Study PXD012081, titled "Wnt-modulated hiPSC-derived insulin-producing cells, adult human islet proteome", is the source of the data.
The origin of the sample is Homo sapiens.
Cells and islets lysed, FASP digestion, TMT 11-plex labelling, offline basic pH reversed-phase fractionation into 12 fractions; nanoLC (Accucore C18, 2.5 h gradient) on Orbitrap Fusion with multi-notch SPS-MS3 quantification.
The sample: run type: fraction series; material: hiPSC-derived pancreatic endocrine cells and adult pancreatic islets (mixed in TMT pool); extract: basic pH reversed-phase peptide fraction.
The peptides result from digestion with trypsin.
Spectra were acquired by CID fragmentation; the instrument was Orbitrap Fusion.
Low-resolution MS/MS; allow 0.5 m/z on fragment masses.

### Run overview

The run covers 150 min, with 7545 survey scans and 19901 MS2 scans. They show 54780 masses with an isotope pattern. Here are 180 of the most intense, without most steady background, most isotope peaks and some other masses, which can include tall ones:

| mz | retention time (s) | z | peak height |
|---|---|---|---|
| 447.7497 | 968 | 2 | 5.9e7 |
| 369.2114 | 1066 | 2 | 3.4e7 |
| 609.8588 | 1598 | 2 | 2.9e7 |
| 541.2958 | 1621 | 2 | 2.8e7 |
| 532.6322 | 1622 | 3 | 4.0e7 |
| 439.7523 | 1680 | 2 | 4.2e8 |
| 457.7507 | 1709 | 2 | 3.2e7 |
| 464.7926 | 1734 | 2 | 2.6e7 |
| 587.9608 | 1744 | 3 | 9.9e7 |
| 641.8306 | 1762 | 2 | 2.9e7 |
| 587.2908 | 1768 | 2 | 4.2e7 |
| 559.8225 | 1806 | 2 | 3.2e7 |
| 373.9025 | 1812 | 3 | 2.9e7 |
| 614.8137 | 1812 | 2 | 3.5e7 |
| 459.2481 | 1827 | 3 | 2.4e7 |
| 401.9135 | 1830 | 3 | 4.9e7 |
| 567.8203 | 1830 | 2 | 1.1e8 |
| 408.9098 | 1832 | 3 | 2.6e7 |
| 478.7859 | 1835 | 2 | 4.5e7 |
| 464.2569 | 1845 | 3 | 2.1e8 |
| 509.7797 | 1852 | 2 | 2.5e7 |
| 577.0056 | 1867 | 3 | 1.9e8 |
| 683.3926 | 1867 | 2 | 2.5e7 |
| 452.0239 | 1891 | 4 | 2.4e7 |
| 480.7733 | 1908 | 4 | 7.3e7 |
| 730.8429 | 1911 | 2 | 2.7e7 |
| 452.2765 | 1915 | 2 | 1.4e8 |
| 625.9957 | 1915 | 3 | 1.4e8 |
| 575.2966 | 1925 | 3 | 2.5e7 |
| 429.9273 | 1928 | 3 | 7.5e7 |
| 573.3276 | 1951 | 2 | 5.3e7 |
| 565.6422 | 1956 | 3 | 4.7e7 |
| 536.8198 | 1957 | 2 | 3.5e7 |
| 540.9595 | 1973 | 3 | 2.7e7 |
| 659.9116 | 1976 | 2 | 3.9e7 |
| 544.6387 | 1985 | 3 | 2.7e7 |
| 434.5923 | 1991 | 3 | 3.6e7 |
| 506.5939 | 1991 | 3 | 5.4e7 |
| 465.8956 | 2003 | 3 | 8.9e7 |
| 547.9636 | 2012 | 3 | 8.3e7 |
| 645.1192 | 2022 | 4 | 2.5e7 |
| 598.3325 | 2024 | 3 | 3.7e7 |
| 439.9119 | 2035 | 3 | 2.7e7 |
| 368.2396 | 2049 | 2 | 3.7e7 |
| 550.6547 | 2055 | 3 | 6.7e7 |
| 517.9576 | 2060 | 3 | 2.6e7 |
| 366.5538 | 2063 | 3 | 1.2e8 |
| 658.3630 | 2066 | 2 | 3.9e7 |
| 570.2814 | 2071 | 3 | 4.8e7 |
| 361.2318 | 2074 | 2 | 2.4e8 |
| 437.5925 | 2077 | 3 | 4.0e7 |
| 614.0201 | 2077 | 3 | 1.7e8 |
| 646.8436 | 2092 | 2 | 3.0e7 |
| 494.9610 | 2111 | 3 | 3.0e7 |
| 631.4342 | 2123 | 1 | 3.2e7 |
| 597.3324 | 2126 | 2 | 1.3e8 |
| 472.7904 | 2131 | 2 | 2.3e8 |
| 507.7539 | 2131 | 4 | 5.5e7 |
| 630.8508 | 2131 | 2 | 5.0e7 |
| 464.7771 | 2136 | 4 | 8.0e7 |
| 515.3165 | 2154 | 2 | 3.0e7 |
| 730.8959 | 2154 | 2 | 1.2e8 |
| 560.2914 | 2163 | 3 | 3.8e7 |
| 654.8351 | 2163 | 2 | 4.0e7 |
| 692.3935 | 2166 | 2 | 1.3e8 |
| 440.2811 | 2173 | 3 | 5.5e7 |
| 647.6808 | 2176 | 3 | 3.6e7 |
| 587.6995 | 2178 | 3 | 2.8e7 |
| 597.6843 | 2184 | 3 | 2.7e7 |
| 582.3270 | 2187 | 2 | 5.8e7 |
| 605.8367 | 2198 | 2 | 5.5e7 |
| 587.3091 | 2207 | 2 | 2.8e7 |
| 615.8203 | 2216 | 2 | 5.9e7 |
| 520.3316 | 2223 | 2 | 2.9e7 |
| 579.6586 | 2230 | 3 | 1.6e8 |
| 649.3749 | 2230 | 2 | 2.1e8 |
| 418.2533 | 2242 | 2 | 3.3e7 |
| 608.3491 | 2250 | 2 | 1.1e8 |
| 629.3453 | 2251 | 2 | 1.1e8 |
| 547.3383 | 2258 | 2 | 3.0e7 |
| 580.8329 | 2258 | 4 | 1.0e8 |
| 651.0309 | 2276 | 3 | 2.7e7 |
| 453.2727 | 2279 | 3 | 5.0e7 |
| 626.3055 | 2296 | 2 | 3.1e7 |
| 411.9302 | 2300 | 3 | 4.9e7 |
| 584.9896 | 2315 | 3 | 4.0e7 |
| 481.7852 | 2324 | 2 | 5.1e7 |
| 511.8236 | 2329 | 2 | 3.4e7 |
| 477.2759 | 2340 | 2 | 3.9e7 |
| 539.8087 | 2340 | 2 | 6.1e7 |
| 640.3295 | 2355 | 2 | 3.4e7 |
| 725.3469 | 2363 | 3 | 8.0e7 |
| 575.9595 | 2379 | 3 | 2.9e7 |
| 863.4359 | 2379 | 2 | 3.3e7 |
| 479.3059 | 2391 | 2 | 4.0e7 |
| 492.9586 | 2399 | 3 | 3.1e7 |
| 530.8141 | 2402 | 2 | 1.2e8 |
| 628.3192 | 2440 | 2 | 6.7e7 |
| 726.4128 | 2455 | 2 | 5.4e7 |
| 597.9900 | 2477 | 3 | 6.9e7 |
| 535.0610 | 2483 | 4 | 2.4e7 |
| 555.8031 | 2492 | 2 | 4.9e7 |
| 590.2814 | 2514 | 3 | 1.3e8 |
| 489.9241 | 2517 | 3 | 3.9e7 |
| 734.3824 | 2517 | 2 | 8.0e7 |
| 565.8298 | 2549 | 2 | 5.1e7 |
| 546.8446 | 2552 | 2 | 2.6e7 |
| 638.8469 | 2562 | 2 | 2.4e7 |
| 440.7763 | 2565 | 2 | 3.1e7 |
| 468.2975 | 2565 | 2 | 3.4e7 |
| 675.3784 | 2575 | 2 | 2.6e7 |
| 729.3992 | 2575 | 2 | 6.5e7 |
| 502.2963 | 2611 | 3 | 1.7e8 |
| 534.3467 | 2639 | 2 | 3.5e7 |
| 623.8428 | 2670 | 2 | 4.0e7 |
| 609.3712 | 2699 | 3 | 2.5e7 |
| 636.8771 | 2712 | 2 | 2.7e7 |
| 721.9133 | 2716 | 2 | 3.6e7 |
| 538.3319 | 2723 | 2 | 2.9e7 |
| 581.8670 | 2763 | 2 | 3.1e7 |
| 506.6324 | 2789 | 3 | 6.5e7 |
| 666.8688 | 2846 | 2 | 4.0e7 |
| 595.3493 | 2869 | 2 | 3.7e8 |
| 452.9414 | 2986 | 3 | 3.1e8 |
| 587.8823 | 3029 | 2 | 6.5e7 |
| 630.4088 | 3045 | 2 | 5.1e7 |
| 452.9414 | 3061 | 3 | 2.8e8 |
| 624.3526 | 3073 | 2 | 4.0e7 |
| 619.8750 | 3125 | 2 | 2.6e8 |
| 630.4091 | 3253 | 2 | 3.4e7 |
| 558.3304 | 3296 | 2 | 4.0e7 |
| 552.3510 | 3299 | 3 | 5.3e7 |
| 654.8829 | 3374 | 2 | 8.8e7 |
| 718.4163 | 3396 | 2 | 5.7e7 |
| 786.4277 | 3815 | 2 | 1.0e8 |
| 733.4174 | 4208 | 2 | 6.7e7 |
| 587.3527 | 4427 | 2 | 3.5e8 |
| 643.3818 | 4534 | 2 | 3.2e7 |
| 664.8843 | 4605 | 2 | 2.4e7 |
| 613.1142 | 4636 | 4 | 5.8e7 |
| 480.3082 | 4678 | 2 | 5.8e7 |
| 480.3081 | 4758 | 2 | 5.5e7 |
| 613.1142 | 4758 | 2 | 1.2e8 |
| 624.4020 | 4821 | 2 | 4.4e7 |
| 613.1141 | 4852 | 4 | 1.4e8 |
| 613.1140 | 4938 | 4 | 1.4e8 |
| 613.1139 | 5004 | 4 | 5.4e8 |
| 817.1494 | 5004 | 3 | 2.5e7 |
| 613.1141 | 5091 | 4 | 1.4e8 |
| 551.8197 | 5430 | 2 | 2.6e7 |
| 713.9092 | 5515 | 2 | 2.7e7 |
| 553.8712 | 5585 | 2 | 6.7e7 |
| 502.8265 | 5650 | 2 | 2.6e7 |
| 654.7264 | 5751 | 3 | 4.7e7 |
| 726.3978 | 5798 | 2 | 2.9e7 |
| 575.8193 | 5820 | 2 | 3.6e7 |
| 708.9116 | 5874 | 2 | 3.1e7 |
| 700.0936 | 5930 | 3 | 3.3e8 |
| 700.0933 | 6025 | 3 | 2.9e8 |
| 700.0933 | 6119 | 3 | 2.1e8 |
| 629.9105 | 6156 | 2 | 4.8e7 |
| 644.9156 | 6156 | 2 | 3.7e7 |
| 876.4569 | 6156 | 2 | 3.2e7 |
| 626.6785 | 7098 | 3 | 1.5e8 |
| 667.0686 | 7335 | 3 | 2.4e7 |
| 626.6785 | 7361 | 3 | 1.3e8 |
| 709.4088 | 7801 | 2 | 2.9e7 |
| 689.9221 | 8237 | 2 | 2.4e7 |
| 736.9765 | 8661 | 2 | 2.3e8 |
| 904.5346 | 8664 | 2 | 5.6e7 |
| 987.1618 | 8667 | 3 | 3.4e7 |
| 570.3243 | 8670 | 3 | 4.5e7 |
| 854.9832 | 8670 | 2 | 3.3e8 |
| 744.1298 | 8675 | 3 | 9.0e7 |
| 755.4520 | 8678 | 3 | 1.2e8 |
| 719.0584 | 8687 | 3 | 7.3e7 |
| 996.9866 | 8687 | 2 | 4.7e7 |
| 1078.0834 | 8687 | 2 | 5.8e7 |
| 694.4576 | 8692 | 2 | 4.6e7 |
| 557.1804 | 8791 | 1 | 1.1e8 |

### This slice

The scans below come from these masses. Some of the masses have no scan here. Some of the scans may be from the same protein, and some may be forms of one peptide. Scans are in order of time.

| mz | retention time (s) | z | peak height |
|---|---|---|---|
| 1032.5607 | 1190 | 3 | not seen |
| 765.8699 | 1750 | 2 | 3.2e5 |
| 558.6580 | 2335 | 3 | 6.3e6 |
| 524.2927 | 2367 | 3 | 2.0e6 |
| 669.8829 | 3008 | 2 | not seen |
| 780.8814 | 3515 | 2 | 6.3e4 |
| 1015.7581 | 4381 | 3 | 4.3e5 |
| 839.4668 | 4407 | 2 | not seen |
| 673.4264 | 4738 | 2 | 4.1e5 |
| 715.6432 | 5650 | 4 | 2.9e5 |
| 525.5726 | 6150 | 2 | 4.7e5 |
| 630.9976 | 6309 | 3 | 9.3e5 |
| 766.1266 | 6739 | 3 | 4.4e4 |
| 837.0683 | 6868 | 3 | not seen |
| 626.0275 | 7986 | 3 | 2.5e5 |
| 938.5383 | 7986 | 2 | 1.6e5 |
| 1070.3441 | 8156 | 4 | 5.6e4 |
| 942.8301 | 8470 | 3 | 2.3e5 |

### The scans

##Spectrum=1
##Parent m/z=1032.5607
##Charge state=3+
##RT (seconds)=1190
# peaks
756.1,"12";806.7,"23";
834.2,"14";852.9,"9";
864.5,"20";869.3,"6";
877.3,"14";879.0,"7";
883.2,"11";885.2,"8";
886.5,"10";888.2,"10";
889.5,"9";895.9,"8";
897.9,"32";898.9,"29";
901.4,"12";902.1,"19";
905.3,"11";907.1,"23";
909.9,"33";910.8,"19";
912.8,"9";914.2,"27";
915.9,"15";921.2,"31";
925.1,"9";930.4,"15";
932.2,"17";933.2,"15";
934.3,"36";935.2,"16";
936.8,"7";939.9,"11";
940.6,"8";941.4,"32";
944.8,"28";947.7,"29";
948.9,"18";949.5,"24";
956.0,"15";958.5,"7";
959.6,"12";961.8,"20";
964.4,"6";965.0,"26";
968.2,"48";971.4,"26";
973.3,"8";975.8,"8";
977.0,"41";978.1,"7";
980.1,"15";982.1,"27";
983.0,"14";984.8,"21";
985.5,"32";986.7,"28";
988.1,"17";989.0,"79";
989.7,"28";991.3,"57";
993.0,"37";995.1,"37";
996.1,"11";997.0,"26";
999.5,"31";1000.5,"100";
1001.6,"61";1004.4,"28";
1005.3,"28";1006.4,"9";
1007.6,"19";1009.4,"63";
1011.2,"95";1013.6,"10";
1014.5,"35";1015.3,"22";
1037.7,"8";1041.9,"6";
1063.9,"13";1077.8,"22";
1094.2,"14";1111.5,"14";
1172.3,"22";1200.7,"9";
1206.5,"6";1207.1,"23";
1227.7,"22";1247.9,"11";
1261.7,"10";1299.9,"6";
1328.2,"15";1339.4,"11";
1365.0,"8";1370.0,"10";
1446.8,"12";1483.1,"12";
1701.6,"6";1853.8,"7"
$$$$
Ion assignments: no assignments
Rank 1: no reliable match

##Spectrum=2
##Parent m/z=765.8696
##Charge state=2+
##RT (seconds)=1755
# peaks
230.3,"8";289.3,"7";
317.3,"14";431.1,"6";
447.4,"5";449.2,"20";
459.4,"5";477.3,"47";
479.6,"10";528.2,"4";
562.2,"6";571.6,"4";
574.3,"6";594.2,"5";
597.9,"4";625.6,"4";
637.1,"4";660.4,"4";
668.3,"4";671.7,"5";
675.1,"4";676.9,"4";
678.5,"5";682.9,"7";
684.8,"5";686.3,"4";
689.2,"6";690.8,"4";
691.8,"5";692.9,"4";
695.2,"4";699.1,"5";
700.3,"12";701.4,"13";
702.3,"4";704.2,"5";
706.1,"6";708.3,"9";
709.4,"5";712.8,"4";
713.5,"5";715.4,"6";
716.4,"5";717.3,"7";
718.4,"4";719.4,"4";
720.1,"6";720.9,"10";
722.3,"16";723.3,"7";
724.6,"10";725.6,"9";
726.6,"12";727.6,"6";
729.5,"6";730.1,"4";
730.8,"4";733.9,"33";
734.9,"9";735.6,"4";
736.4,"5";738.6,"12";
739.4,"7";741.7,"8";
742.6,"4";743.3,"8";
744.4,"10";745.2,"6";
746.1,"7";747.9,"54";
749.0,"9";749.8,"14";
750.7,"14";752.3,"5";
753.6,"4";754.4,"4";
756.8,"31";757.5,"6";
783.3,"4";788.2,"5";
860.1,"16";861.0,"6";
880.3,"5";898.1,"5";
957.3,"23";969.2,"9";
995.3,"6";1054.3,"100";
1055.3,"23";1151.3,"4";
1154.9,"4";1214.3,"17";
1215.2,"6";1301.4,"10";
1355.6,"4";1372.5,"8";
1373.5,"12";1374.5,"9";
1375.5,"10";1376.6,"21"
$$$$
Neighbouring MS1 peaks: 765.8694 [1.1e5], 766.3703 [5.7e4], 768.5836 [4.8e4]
Ion assignments: a2 (449.2); b2 (477.3); y10++ (479.6); y5 (562.2); y7-NH3 (689.2); y7 (706.1); y8-NH3 (746.1); precursor-H2O++ (756.8); y9 (860.1); y9 13C (861.0); y10 (957.3); b8 (969.2); y11 (1054.3); y11 13C (1055.3); y12 (1214.3); y12 13C (1215.2)
Rank 1: (tmt)-SC(cam)PPPGGSWGSGR - 0.95
Source protein: Keratin, type I cytoskeletal 23 (KRT23, Q9C075) (or a close relative), a common contaminant

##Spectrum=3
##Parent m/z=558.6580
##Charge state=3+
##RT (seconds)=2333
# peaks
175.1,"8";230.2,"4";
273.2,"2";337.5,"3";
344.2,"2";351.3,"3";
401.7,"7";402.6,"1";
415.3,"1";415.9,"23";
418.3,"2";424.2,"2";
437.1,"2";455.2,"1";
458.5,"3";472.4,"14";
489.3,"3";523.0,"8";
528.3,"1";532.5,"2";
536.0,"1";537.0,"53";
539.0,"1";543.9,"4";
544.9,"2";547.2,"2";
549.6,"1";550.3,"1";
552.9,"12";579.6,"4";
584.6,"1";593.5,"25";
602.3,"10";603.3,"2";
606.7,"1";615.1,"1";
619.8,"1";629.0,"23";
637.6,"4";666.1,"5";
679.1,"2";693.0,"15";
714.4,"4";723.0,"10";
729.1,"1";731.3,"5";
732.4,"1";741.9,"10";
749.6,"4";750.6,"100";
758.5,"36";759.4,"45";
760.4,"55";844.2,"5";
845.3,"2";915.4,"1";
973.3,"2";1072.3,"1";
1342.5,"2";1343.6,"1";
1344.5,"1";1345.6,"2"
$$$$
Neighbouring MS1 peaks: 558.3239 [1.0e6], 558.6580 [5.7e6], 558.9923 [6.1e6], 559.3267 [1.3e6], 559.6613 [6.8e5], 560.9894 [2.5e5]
Ion assignments: y1 (175.1); b1 (344.2); b2++ (351.3); b3++ (415.9); b4++ (472.4); y4 (489.3); b5++ (537.0); precursor-H2O+++ (552.9); b6++ (593.5); y5 (602.3); y5 13C (603.3); b7++ (629.0); y9++ (666.1); b8++ (693.0); y6 (731.3); y6 13C (732.4); b9-NH3++ or b9-H2O++ (741.9); b9++ (750.6); y7 (844.2); y7 13C (845.3)
Rank 1: (tmt)-NK(tmt)ELEIAQDR - 0.99
Source protein: Nucleoprotein TPR (TPR, P12270)

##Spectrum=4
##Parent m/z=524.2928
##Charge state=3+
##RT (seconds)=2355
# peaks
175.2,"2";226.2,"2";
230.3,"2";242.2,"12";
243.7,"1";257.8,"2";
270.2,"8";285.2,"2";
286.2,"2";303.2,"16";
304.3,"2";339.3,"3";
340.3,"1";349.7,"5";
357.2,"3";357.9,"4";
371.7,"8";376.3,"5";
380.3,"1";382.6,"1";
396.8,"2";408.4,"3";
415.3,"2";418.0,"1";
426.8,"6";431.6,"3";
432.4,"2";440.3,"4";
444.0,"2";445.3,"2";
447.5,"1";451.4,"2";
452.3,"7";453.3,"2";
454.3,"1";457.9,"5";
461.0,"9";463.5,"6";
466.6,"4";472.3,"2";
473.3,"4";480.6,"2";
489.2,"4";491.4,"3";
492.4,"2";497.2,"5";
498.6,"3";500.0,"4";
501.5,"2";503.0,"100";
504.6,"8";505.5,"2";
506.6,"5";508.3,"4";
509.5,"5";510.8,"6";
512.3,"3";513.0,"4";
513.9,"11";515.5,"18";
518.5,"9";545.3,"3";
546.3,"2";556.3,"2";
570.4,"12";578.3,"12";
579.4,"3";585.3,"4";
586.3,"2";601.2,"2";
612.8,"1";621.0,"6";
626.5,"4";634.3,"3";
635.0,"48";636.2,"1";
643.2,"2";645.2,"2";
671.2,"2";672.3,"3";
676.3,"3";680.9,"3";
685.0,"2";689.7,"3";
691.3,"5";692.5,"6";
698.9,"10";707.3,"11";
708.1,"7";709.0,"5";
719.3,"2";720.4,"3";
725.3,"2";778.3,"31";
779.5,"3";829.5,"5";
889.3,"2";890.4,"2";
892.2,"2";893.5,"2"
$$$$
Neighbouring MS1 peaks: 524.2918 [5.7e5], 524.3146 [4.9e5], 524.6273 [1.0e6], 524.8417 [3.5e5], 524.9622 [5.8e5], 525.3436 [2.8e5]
Ion assignments: y2 (303.2); b6++ (513.9); precursor-H2O+++ (518.5); y4 (545.3); b7++ (570.4); b8++ (635.0); y5 (692.5); b9++ (698.9); y6 (829.5)
Rank 1: (tmt)-QRVEHFLEQR - 0.99
Source protein: Receptor expression-enhancing protein 6 (REEP6, Q96HR9)

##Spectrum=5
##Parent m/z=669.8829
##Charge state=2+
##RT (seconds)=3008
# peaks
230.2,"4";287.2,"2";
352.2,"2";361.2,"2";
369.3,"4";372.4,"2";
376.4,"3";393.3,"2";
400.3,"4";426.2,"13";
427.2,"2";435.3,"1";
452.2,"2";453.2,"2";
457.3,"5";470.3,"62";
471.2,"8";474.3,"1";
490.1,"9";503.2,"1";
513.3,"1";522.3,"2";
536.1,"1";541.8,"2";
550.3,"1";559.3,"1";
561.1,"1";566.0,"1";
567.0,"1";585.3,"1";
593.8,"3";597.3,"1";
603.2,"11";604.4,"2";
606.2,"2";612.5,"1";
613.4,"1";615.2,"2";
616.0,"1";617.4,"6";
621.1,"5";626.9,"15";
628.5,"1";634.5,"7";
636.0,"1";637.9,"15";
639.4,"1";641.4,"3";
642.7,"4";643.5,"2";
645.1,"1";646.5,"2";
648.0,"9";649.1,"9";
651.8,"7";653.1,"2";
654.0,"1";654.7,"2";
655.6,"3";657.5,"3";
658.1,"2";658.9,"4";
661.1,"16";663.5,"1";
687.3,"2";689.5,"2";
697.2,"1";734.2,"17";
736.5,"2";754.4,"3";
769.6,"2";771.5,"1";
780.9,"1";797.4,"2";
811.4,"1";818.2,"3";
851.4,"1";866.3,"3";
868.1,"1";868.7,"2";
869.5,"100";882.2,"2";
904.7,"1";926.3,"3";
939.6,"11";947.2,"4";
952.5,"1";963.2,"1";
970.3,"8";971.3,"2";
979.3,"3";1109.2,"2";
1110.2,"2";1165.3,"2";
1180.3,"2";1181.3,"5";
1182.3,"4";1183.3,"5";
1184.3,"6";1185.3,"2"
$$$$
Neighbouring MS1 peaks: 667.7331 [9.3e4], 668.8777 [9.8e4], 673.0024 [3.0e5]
Ion assignments: b1 (287.2); y3-NH3 (352.2); y3 (369.3); a2 (372.4); b2 (400.3); y4-H2O (452.2); b3 (457.3); y4 (470.3); y4 13C (471.2); b5 (641.4); precursor-H2O++ (661.1); b6-H2O (736.5); b6 (754.4); b7 (869.5); y9 (939.6)
Rank 1: (tmt)-GLGPSIDTPPR - 0.99
Source protein: SLIT-ROBO Rho GTPase-activating protein 3 (SRGAP3, O43295)

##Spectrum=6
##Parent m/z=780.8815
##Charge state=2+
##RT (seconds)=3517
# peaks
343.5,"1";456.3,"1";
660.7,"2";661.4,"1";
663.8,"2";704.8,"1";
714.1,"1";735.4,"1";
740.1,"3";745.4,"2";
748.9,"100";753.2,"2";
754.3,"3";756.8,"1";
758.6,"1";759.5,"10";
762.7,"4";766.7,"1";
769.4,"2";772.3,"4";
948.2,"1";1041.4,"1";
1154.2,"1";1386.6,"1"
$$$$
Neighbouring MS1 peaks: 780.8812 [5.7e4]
Ion assignments: y5-NH3 (740.1); b9 (1386.6)
Rank 1: (tmt)-LLSNM(ox)MC(cam)QYR - 0.75; or (tmt)-LLSNMM(ox)C(cam)QYR - 0.15
Same sequence; the site is what is uncertain.
Source protein: Proteasome subunit beta type-8 (PSMB8, P28062)

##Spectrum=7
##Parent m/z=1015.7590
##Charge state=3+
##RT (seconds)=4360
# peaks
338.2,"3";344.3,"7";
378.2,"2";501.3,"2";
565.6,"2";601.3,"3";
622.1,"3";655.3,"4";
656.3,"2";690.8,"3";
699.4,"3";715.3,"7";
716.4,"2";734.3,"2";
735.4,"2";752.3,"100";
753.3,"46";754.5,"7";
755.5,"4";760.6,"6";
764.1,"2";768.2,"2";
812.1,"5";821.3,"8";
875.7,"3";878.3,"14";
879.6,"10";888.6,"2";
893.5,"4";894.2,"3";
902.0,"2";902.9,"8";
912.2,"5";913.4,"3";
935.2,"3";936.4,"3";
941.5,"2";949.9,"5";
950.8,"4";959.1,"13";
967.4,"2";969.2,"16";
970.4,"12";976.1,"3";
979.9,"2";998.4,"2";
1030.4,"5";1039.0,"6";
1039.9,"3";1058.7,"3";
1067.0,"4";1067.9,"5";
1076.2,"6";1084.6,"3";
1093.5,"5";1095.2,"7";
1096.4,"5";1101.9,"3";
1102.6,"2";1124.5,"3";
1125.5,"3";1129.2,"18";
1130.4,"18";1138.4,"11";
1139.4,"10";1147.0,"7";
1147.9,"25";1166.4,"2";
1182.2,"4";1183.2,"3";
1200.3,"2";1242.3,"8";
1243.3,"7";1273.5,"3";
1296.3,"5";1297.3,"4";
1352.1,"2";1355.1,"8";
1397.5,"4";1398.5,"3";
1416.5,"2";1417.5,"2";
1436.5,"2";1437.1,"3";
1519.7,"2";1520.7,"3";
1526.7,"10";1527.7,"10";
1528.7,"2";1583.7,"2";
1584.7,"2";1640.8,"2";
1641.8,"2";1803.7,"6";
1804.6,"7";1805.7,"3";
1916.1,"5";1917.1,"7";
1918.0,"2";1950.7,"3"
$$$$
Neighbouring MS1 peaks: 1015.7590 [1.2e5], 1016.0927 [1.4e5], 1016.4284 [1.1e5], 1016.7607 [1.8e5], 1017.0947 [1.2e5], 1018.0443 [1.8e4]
Ion assignments: y2 (338.2); b1 (344.3); b3 (601.3); y5 (655.3); y5 13C (656.3); b4 (715.3); b4 13C (716.4); y6-H2O (734.3); y6 (752.3); y6 13C (753.3); b13++ (821.3); b5 (878.3); y7 (912.2); y7 13C (913.4); b6 (935.2); b15++ (959.1); y8 (969.2); b16++ (1039.0); y19++ (1084.6); y9 (1129.2); b18-H2O++ (1138.4); b18++ (1147.9); y10 (1242.3); y10 13C (1243.3); b9 (1296.3); b9 13C (1297.3); b10 (1397.5); b10 13C (1398.5); y13 (1519.7); b11 (1526.7); b11 13C (1527.7); b14 (1803.7); b14 13C (1804.6); y17 (1950.7)
Rank 1: (tmt)-NPC(cam)NYGC(cam)SNTEGGYLC(cam)GC(cam)PPGYYR - 0.99
Source protein: Fibrillin-2 (FBN2, P35556)

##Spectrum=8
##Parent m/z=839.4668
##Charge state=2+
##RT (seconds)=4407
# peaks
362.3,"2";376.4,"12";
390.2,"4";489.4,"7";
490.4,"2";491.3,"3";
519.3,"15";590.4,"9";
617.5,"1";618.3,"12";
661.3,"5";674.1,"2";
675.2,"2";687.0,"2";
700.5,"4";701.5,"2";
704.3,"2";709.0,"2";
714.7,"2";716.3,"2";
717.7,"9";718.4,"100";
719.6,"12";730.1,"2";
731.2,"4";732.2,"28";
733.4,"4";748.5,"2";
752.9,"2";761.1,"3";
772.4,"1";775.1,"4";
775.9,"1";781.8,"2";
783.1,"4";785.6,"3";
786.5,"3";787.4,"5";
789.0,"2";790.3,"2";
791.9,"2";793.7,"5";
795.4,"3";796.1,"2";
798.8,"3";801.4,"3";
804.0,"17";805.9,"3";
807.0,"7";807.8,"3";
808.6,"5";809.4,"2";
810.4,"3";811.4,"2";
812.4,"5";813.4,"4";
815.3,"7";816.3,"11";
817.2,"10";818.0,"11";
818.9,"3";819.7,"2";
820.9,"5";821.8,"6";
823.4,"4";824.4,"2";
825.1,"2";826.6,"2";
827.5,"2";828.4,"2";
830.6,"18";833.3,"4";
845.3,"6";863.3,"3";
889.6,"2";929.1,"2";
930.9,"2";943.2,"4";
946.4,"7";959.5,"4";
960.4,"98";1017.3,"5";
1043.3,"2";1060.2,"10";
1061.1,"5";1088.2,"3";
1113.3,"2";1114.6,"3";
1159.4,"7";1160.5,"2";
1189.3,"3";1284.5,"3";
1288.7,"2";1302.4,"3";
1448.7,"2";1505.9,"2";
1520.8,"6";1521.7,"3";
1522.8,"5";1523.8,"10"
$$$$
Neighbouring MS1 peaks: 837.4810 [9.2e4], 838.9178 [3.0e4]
Ion assignments: a1 (362.3); y1 (376.4); b1 (390.2); y2 (489.4); y2 13C (490.4); a2 (491.3); b2 (519.3); y3 (590.4); b3 (618.3); y4 (661.3); y5-H2O (700.5); a4 (704.3); y5 (718.4); y5 13C (719.6); b4 (732.2); b4 13C (733.4); b5-H2O (827.5); precursor-H2O++ (830.6); b6 (960.4); b10-H2O (1284.5); y10 (1288.7)
Rank 1: (tmt)-C(cam)EVNIN(deam)GATLK(tmt) - 0.99
Source protein: Fibrillin-2 (FBN2, P35556)

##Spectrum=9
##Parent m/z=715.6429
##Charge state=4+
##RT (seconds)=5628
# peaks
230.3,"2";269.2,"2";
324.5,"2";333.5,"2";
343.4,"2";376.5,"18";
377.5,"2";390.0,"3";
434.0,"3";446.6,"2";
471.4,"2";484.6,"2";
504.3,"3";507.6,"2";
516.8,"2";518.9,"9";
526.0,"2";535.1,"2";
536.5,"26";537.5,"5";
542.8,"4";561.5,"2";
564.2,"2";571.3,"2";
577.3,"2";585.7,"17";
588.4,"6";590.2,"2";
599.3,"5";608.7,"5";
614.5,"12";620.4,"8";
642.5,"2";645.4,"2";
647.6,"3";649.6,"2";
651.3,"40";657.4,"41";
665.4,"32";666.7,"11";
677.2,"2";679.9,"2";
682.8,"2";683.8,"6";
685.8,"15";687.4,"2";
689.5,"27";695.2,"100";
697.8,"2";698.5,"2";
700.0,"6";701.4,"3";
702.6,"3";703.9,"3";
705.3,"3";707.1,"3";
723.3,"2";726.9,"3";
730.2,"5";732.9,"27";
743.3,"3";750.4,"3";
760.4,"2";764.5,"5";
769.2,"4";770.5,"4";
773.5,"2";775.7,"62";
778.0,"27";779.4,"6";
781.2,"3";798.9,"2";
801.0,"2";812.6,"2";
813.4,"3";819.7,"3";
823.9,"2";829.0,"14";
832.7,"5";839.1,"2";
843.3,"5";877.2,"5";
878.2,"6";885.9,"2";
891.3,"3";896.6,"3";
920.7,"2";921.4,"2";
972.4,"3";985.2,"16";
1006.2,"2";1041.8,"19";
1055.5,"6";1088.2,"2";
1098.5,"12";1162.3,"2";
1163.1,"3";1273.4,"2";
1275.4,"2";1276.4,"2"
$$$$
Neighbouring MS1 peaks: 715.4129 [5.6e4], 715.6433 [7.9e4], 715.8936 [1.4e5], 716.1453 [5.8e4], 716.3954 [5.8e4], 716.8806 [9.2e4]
Ion assignments: y1 (376.5); y1 13C (377.5); b9+++ (518.9); y2 (536.5); y2 13C (537.5); b11+++ (585.7); b12+++ (614.5); b13-H2O+++ (651.3); b13+++ (657.4); y3 (665.4); b14+++ (695.2); b15+++ (732.9); b16+++ (775.7); b17+++ or y17-H2O+++ (829.0); y10++ (832.7); y11++ (896.6); b13++ (985.2); b14++ (1041.8); b15++ (1098.5)
Rank 1: (tmt)-QHLEETTQK(tmt)AESQLLEC(cam)K(tmt) - 0.99
Source protein: Nucleoprotein TPR (TPR, P12270)

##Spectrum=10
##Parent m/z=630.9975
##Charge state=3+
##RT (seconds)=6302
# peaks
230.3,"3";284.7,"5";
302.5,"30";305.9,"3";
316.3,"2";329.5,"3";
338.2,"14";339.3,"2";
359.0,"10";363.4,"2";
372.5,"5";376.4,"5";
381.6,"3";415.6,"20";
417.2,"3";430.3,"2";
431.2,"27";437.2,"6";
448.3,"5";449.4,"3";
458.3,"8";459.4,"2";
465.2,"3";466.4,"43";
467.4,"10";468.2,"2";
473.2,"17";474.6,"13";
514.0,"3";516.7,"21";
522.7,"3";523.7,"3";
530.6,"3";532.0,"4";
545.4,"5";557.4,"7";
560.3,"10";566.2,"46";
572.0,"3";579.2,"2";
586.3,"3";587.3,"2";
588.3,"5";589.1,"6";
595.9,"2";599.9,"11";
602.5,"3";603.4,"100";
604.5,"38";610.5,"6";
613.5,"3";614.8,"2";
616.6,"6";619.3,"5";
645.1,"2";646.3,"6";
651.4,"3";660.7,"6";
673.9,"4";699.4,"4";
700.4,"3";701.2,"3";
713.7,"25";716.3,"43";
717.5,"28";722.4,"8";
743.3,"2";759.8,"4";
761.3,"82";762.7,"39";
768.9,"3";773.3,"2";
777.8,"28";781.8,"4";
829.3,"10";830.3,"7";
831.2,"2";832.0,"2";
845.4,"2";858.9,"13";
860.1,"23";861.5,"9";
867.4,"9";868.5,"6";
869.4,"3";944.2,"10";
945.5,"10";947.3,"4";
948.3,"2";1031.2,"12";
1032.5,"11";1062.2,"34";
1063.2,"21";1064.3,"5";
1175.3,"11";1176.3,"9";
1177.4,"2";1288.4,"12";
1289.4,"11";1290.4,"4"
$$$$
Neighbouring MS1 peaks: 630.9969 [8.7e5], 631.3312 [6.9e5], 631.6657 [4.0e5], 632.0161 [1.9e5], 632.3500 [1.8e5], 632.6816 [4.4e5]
Ion assignments: y4++ (302.5); y2 (338.2); b2 (458.3); b2 13C (459.4); y3 (466.4); y3 13C (467.4); b7++ (474.6); y8++ (516.7); b3 (545.4); y9++ (566.2); y4 (603.4); y4 13C (604.5); b4 (646.3); y11++ (673.9); b11++ (713.7); y5 (716.3); b5-H2O (743.3); b5 (761.3); b12++ (777.8); y13++ (781.8); y6 (829.3); y6 13C (830.3); b13++ (858.9); b6 (860.1); y7 (944.2); b7 (947.3); b7 13C (948.3); y8 (1031.2); b8 (1062.2); b8 13C (1063.2); b9 (1175.3); b9 13C (1176.3); b10 (1288.4); b10 13C (1289.4)
Rank 1: (tmt)-VESTDVSDLLHQYR - 0.99
Source protein: Proteasome subunit beta type-8 (PSMB8, P28062)

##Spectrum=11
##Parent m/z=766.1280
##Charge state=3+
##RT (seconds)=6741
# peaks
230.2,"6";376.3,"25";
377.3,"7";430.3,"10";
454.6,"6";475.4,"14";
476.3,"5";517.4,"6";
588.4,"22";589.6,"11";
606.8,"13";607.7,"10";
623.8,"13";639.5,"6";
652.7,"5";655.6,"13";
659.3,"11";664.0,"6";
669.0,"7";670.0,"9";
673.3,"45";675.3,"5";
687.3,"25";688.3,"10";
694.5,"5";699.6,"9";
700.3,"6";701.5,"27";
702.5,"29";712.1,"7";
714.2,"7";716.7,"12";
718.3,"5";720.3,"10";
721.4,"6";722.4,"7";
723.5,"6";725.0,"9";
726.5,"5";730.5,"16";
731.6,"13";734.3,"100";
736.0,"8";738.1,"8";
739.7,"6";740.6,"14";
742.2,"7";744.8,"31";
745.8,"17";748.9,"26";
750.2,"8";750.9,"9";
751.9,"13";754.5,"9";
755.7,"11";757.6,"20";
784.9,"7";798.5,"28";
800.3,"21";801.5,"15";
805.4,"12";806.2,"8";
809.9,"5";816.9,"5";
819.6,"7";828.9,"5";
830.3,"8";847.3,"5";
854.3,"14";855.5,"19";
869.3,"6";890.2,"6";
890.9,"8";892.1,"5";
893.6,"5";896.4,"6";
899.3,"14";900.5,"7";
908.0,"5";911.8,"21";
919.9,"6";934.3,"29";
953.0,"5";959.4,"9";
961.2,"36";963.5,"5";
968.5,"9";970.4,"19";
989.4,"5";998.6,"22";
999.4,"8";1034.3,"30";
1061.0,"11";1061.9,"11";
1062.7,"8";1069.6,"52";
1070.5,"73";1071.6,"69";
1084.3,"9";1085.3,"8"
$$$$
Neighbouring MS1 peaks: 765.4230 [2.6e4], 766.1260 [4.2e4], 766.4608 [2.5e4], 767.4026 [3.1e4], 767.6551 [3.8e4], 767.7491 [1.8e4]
Ion assignments: y1 (376.3); y1 13C (377.3); b2 (430.3); y2 (475.4); y2 13C (476.3); b3 (517.4); y3 or b4 (588.4); y8++ (606.8); y9++ (664.0); b5 (687.3); b5 13C (688.3); y10++ (699.6); y4 (701.5); b12-H2O++ (725.0); b12++ (734.3); y11++ (748.9); b13++ (798.5); b6 (800.3); y12++ (805.4); b7 (899.3); b15++ (911.8); y15++ (934.3); y6 (959.4); b16++ (961.2); b8 (970.4); y16++ (998.6)
Rank 1: (tmt)-AESAVIVANPREEIIVK(tmt) - 0.99
Source protein: Reticulon-4 (RTN4, Q9NQC3)

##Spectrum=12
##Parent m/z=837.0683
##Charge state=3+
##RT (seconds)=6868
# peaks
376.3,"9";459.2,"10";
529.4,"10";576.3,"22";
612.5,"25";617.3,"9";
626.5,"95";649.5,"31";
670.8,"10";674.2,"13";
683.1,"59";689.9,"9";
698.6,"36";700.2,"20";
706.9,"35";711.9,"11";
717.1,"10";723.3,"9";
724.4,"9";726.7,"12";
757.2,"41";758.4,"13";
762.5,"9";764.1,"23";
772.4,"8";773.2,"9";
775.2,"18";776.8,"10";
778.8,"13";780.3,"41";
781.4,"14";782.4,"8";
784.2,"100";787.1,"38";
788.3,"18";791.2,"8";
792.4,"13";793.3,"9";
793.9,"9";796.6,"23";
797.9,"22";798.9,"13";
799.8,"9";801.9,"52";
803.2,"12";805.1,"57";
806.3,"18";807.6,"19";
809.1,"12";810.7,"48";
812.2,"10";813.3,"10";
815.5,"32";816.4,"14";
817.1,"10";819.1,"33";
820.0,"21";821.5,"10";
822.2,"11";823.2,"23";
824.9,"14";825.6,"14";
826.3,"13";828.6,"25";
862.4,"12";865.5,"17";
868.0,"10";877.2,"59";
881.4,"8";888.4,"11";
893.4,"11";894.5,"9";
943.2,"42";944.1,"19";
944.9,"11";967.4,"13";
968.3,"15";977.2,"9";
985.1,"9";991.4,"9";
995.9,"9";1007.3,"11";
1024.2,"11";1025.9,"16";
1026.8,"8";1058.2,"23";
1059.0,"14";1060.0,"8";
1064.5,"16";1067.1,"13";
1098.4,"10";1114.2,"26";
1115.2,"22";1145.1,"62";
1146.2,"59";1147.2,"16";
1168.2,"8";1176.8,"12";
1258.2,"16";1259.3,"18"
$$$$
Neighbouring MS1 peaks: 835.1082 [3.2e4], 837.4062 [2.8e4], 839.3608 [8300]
Ion assignments: y10++ (529.4); b9++ (626.5); b10++ or b4-NH3 (683.1); y13++ (698.6); b4 (700.2); y7 (723.3); y8 (780.3); y8 13C (781.4); b12++ (784.2); b5 (787.1); b5 13C (788.3); y15++ (813.3); y9 (943.2); y9 13C (944.1); b15++ or b7-H2O (967.4); b16++ (995.9); b17++ (1024.2); y19++ (1025.9); y10 (1058.2); y10 13C (1059.0); b8 (1114.2); b8 13C (1115.2); y11 (1145.1); y12 (1258.2)
Rank 1: (tmt)-NDLQSPTEHISDYGFGGVMGR - 0.99
Source protein: SLIT-ROBO Rho GTPase-activating protein 3 (SRGAP3, O43295)

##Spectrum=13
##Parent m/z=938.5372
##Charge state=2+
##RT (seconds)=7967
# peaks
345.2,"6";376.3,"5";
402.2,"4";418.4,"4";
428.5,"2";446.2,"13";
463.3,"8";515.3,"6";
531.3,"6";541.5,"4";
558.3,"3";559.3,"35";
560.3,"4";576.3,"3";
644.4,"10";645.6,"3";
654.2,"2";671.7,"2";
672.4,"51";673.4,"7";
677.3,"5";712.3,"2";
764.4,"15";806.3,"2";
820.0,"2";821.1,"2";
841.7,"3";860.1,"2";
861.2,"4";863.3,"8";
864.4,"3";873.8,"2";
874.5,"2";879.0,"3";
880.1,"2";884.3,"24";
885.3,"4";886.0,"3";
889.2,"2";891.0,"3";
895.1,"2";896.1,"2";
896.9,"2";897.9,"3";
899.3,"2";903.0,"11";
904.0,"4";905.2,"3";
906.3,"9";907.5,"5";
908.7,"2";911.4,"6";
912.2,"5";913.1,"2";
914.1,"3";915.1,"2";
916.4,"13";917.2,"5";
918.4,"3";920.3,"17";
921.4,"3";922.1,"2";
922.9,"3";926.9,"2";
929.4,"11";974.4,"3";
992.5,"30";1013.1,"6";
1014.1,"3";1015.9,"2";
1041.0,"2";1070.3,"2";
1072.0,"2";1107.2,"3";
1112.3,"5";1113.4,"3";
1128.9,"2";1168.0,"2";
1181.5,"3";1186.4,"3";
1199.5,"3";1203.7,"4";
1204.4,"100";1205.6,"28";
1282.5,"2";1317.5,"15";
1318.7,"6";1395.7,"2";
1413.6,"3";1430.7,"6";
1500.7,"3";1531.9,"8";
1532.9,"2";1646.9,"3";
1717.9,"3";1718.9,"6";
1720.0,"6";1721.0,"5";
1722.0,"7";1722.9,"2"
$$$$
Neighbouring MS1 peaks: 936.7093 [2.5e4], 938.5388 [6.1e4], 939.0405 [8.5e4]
Ion assignments: b1 (345.2); y1 (376.3); b2 (446.2); y2 (463.3); a3 (531.3); y3-H2O (558.3); b3 (559.3); b3 13C (560.3); y3 (576.3); a4 (644.4); b4 (672.4); b4 13C (673.4); y4 (677.3); y5 (764.4); b6 (884.3); b6 13C (885.3); precursor-H2O++ (929.4); y7 (992.5); b9-H2O (1181.5); b9 (1199.5); y9 (1204.4); y9 13C (1205.6); y10 (1317.5); y10 13C (1318.7); b11-H2O (1395.7); y11 (1430.7); b12 (1500.7); y12 (1531.9); y12 13C (1532.9)
Rank 1: (tmt)-DTLLPDEVSTLSK(tmt) - 0.99
Source protein: Reticulon-4 (RTN4, Q9NQC3)

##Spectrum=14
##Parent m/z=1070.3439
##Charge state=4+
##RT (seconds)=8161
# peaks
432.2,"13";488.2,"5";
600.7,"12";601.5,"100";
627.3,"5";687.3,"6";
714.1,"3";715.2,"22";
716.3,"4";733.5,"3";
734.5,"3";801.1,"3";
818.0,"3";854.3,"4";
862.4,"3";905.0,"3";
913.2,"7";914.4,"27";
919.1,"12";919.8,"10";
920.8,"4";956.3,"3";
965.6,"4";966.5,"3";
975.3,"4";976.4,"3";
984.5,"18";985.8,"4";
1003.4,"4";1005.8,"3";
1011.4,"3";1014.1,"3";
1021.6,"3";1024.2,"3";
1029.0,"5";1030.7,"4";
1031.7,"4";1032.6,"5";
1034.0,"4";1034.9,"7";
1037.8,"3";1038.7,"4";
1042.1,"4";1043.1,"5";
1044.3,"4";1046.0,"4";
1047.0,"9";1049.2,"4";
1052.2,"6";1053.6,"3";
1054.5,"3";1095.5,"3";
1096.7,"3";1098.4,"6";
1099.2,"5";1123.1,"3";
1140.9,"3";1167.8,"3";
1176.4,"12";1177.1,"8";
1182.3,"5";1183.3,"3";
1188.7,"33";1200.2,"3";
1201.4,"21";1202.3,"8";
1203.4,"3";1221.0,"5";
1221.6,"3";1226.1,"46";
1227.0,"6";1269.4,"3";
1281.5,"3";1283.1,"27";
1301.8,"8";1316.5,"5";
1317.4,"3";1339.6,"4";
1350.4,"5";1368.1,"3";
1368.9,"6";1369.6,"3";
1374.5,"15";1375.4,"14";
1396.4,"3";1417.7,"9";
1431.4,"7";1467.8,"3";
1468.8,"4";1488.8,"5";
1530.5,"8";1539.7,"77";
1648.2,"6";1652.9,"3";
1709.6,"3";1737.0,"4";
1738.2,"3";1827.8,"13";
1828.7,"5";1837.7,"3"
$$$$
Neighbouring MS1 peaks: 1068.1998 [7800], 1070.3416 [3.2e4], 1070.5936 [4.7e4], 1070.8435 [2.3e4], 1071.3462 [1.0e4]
Ion assignments: b2 (432.2); y6++ (601.5); b5 (715.2); b5 13C (716.3); y2 (733.5); y3 (862.4); b7 (913.2); y12++ (914.4); b8 (984.5); b17++ (1011.4); b20++ (1140.9); b21++ (1176.4); y29+++ (1188.7); y6 (1201.4); y6 13C (1202.3); b22++ (1226.1); b11 (1269.4); y32+++ (1283.1); y7 (1316.5); y7 13C (1317.4); y8 (1417.7); y9 (1488.8); b28++ or y24-H2O++ (1539.7); y12 (1827.8); y12 13C (1828.7); b15 (1837.7)
Rank 1: (tmt)-SDSPVPTAPTSGGPK(tmt)PSTASAVPELATDPELEK(tmt)K(tmt) - 0.99
Source protein: N(6)-adenosine-methyltransferase catalytic subunit METTL3 (METTL3, Q86U44)

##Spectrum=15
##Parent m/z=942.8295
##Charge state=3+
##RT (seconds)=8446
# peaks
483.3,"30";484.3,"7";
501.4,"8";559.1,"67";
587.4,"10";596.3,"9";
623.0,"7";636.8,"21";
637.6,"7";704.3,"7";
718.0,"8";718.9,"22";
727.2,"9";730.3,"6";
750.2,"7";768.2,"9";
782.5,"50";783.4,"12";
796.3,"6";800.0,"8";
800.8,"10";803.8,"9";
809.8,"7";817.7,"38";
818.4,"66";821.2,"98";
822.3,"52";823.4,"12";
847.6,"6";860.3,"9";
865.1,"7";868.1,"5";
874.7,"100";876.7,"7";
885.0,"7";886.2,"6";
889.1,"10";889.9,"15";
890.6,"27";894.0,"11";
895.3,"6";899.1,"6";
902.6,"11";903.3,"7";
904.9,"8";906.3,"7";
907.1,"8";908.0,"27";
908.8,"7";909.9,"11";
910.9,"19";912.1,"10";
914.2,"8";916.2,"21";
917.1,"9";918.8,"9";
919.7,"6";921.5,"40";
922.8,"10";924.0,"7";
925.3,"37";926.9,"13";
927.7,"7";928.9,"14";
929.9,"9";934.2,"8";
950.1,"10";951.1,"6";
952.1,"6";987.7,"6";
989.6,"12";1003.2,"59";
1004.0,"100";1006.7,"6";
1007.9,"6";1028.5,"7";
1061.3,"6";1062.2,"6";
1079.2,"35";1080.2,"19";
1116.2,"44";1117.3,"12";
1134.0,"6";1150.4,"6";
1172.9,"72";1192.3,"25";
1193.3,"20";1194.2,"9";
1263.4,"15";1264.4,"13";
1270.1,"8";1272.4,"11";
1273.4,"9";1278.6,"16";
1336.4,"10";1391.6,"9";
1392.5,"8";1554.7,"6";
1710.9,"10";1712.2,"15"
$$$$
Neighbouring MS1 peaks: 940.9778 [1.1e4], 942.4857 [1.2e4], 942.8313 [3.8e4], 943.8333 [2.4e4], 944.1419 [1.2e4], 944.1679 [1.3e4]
Ion assignments: b8++ (559.1); b9++ (587.4); b10++ (636.8); b5-NH3 (750.2); b12++ (782.5); b13++ (817.7); y7 (821.2); y7 13C (822.3); b14++ (874.7); y8 (950.1); y8 13C (951.1); b16++ (1004.0); y9-H2O (1061.3); y9 (1079.2); y9 13C (1080.2); b18++ or b8 (1116.2); b19++ (1172.9); y10 (1192.3); y10 13C (1193.3); y11 (1263.4); y11 13C (1264.4); b10 (1272.4); b10 13C (1273.4); y12 (1391.6); y12 13C (1392.5)
Rank 1: (tmt)-RVPANYADGVYQALEEPQLPNPR - 0.99
Source protein: Dual oxidase 2 (DUOX2, Q9NRD8)

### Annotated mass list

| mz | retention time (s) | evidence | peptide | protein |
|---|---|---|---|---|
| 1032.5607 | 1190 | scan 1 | unlabelled | - |
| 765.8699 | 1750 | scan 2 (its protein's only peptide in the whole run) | (tmt)-SC(cam)PPPGGSWGSGR | KRT23 (or a close relative), a contaminant (rests on one peptide) |
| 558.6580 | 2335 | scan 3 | (tmt)-NK(tmt)ELEIAQDR | TPR |
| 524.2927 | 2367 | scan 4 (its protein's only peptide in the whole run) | (tmt)-QRVEHFLEQR | REEP6 (rests on one peptide) |
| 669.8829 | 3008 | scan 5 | (tmt)-GLGPSIDTPPR | SRGAP3 |
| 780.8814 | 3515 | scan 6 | (tmt)-LLSNM(ox)MC(cam)QYR (site uncertain) | PSMB8 |
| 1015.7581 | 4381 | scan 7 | (tmt)-NPC(cam)NYGC(cam)SNTEGGYLC(cam)GC(cam)PPGYYR | FBN2 |
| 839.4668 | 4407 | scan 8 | (tmt)-C(cam)EVNIN(deam)GATLK(tmt) | FBN2 |
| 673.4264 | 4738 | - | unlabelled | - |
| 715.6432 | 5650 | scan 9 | (tmt)-QHLEETTQK(tmt)AESQLLEC(cam)K(tmt) | TPR |
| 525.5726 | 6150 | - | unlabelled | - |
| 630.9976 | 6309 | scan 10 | (tmt)-VESTDVSDLLHQYR | PSMB8 |
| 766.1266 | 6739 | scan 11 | (tmt)-AESAVIVANPREEIIVK(tmt) | RTN4 |
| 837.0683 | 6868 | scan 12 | (tmt)-NDLQSPTEHISDYGFGGVMGR | SRGAP3 |
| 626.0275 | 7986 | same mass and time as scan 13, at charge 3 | (tmt)-DTLLPDEVSTLSK(tmt) | RTN4 |
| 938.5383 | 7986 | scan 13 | (tmt)-DTLLPDEVSTLSK(tmt) | RTN4 |
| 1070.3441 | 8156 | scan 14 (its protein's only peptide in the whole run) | (tmt)-SDSPVPTAPTSGGPK(tmt)PSTASAVPELATDPELEK(tmt)K(tmt) | METTL3 (rests on one peptide) |
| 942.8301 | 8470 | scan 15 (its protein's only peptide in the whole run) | (tmt)-RVPANYADGVYQALEEPQLPNPR | DUOX2 (rests on one peptide) |

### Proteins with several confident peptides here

- Scans 3 and 9: 2 peptides of Nucleoprotein TPR (TPR, P12270). These scans cover residues 96-105 and 1111-1128 of its 2363 residues.
- Scans 5 and 12: 2 peptides of SLIT-ROBO Rho GTPase-activating protein 3 (SRGAP3, O43295). These scans cover residues 833-853 and 878-888 of its 1099 residues.
- Scans 6 and 10: 2 peptides of Proteasome subunit beta type-8 (PSMB8, P28062). These scans cover residues 154-163 and 259-272 of its 276 residues.
- Scans 7 and 8: 2 peptides of Fibrillin-2 (FBN2, P35556). These scans cover residues 907-917 and 2704-2727 of its 2912 residues.
- Scans 11 and 13: 2 peptides of Reticulon-4 (RTN4, Q9NQC3). These scans cover residues 310-326 and 812-824 of its 1192 residues.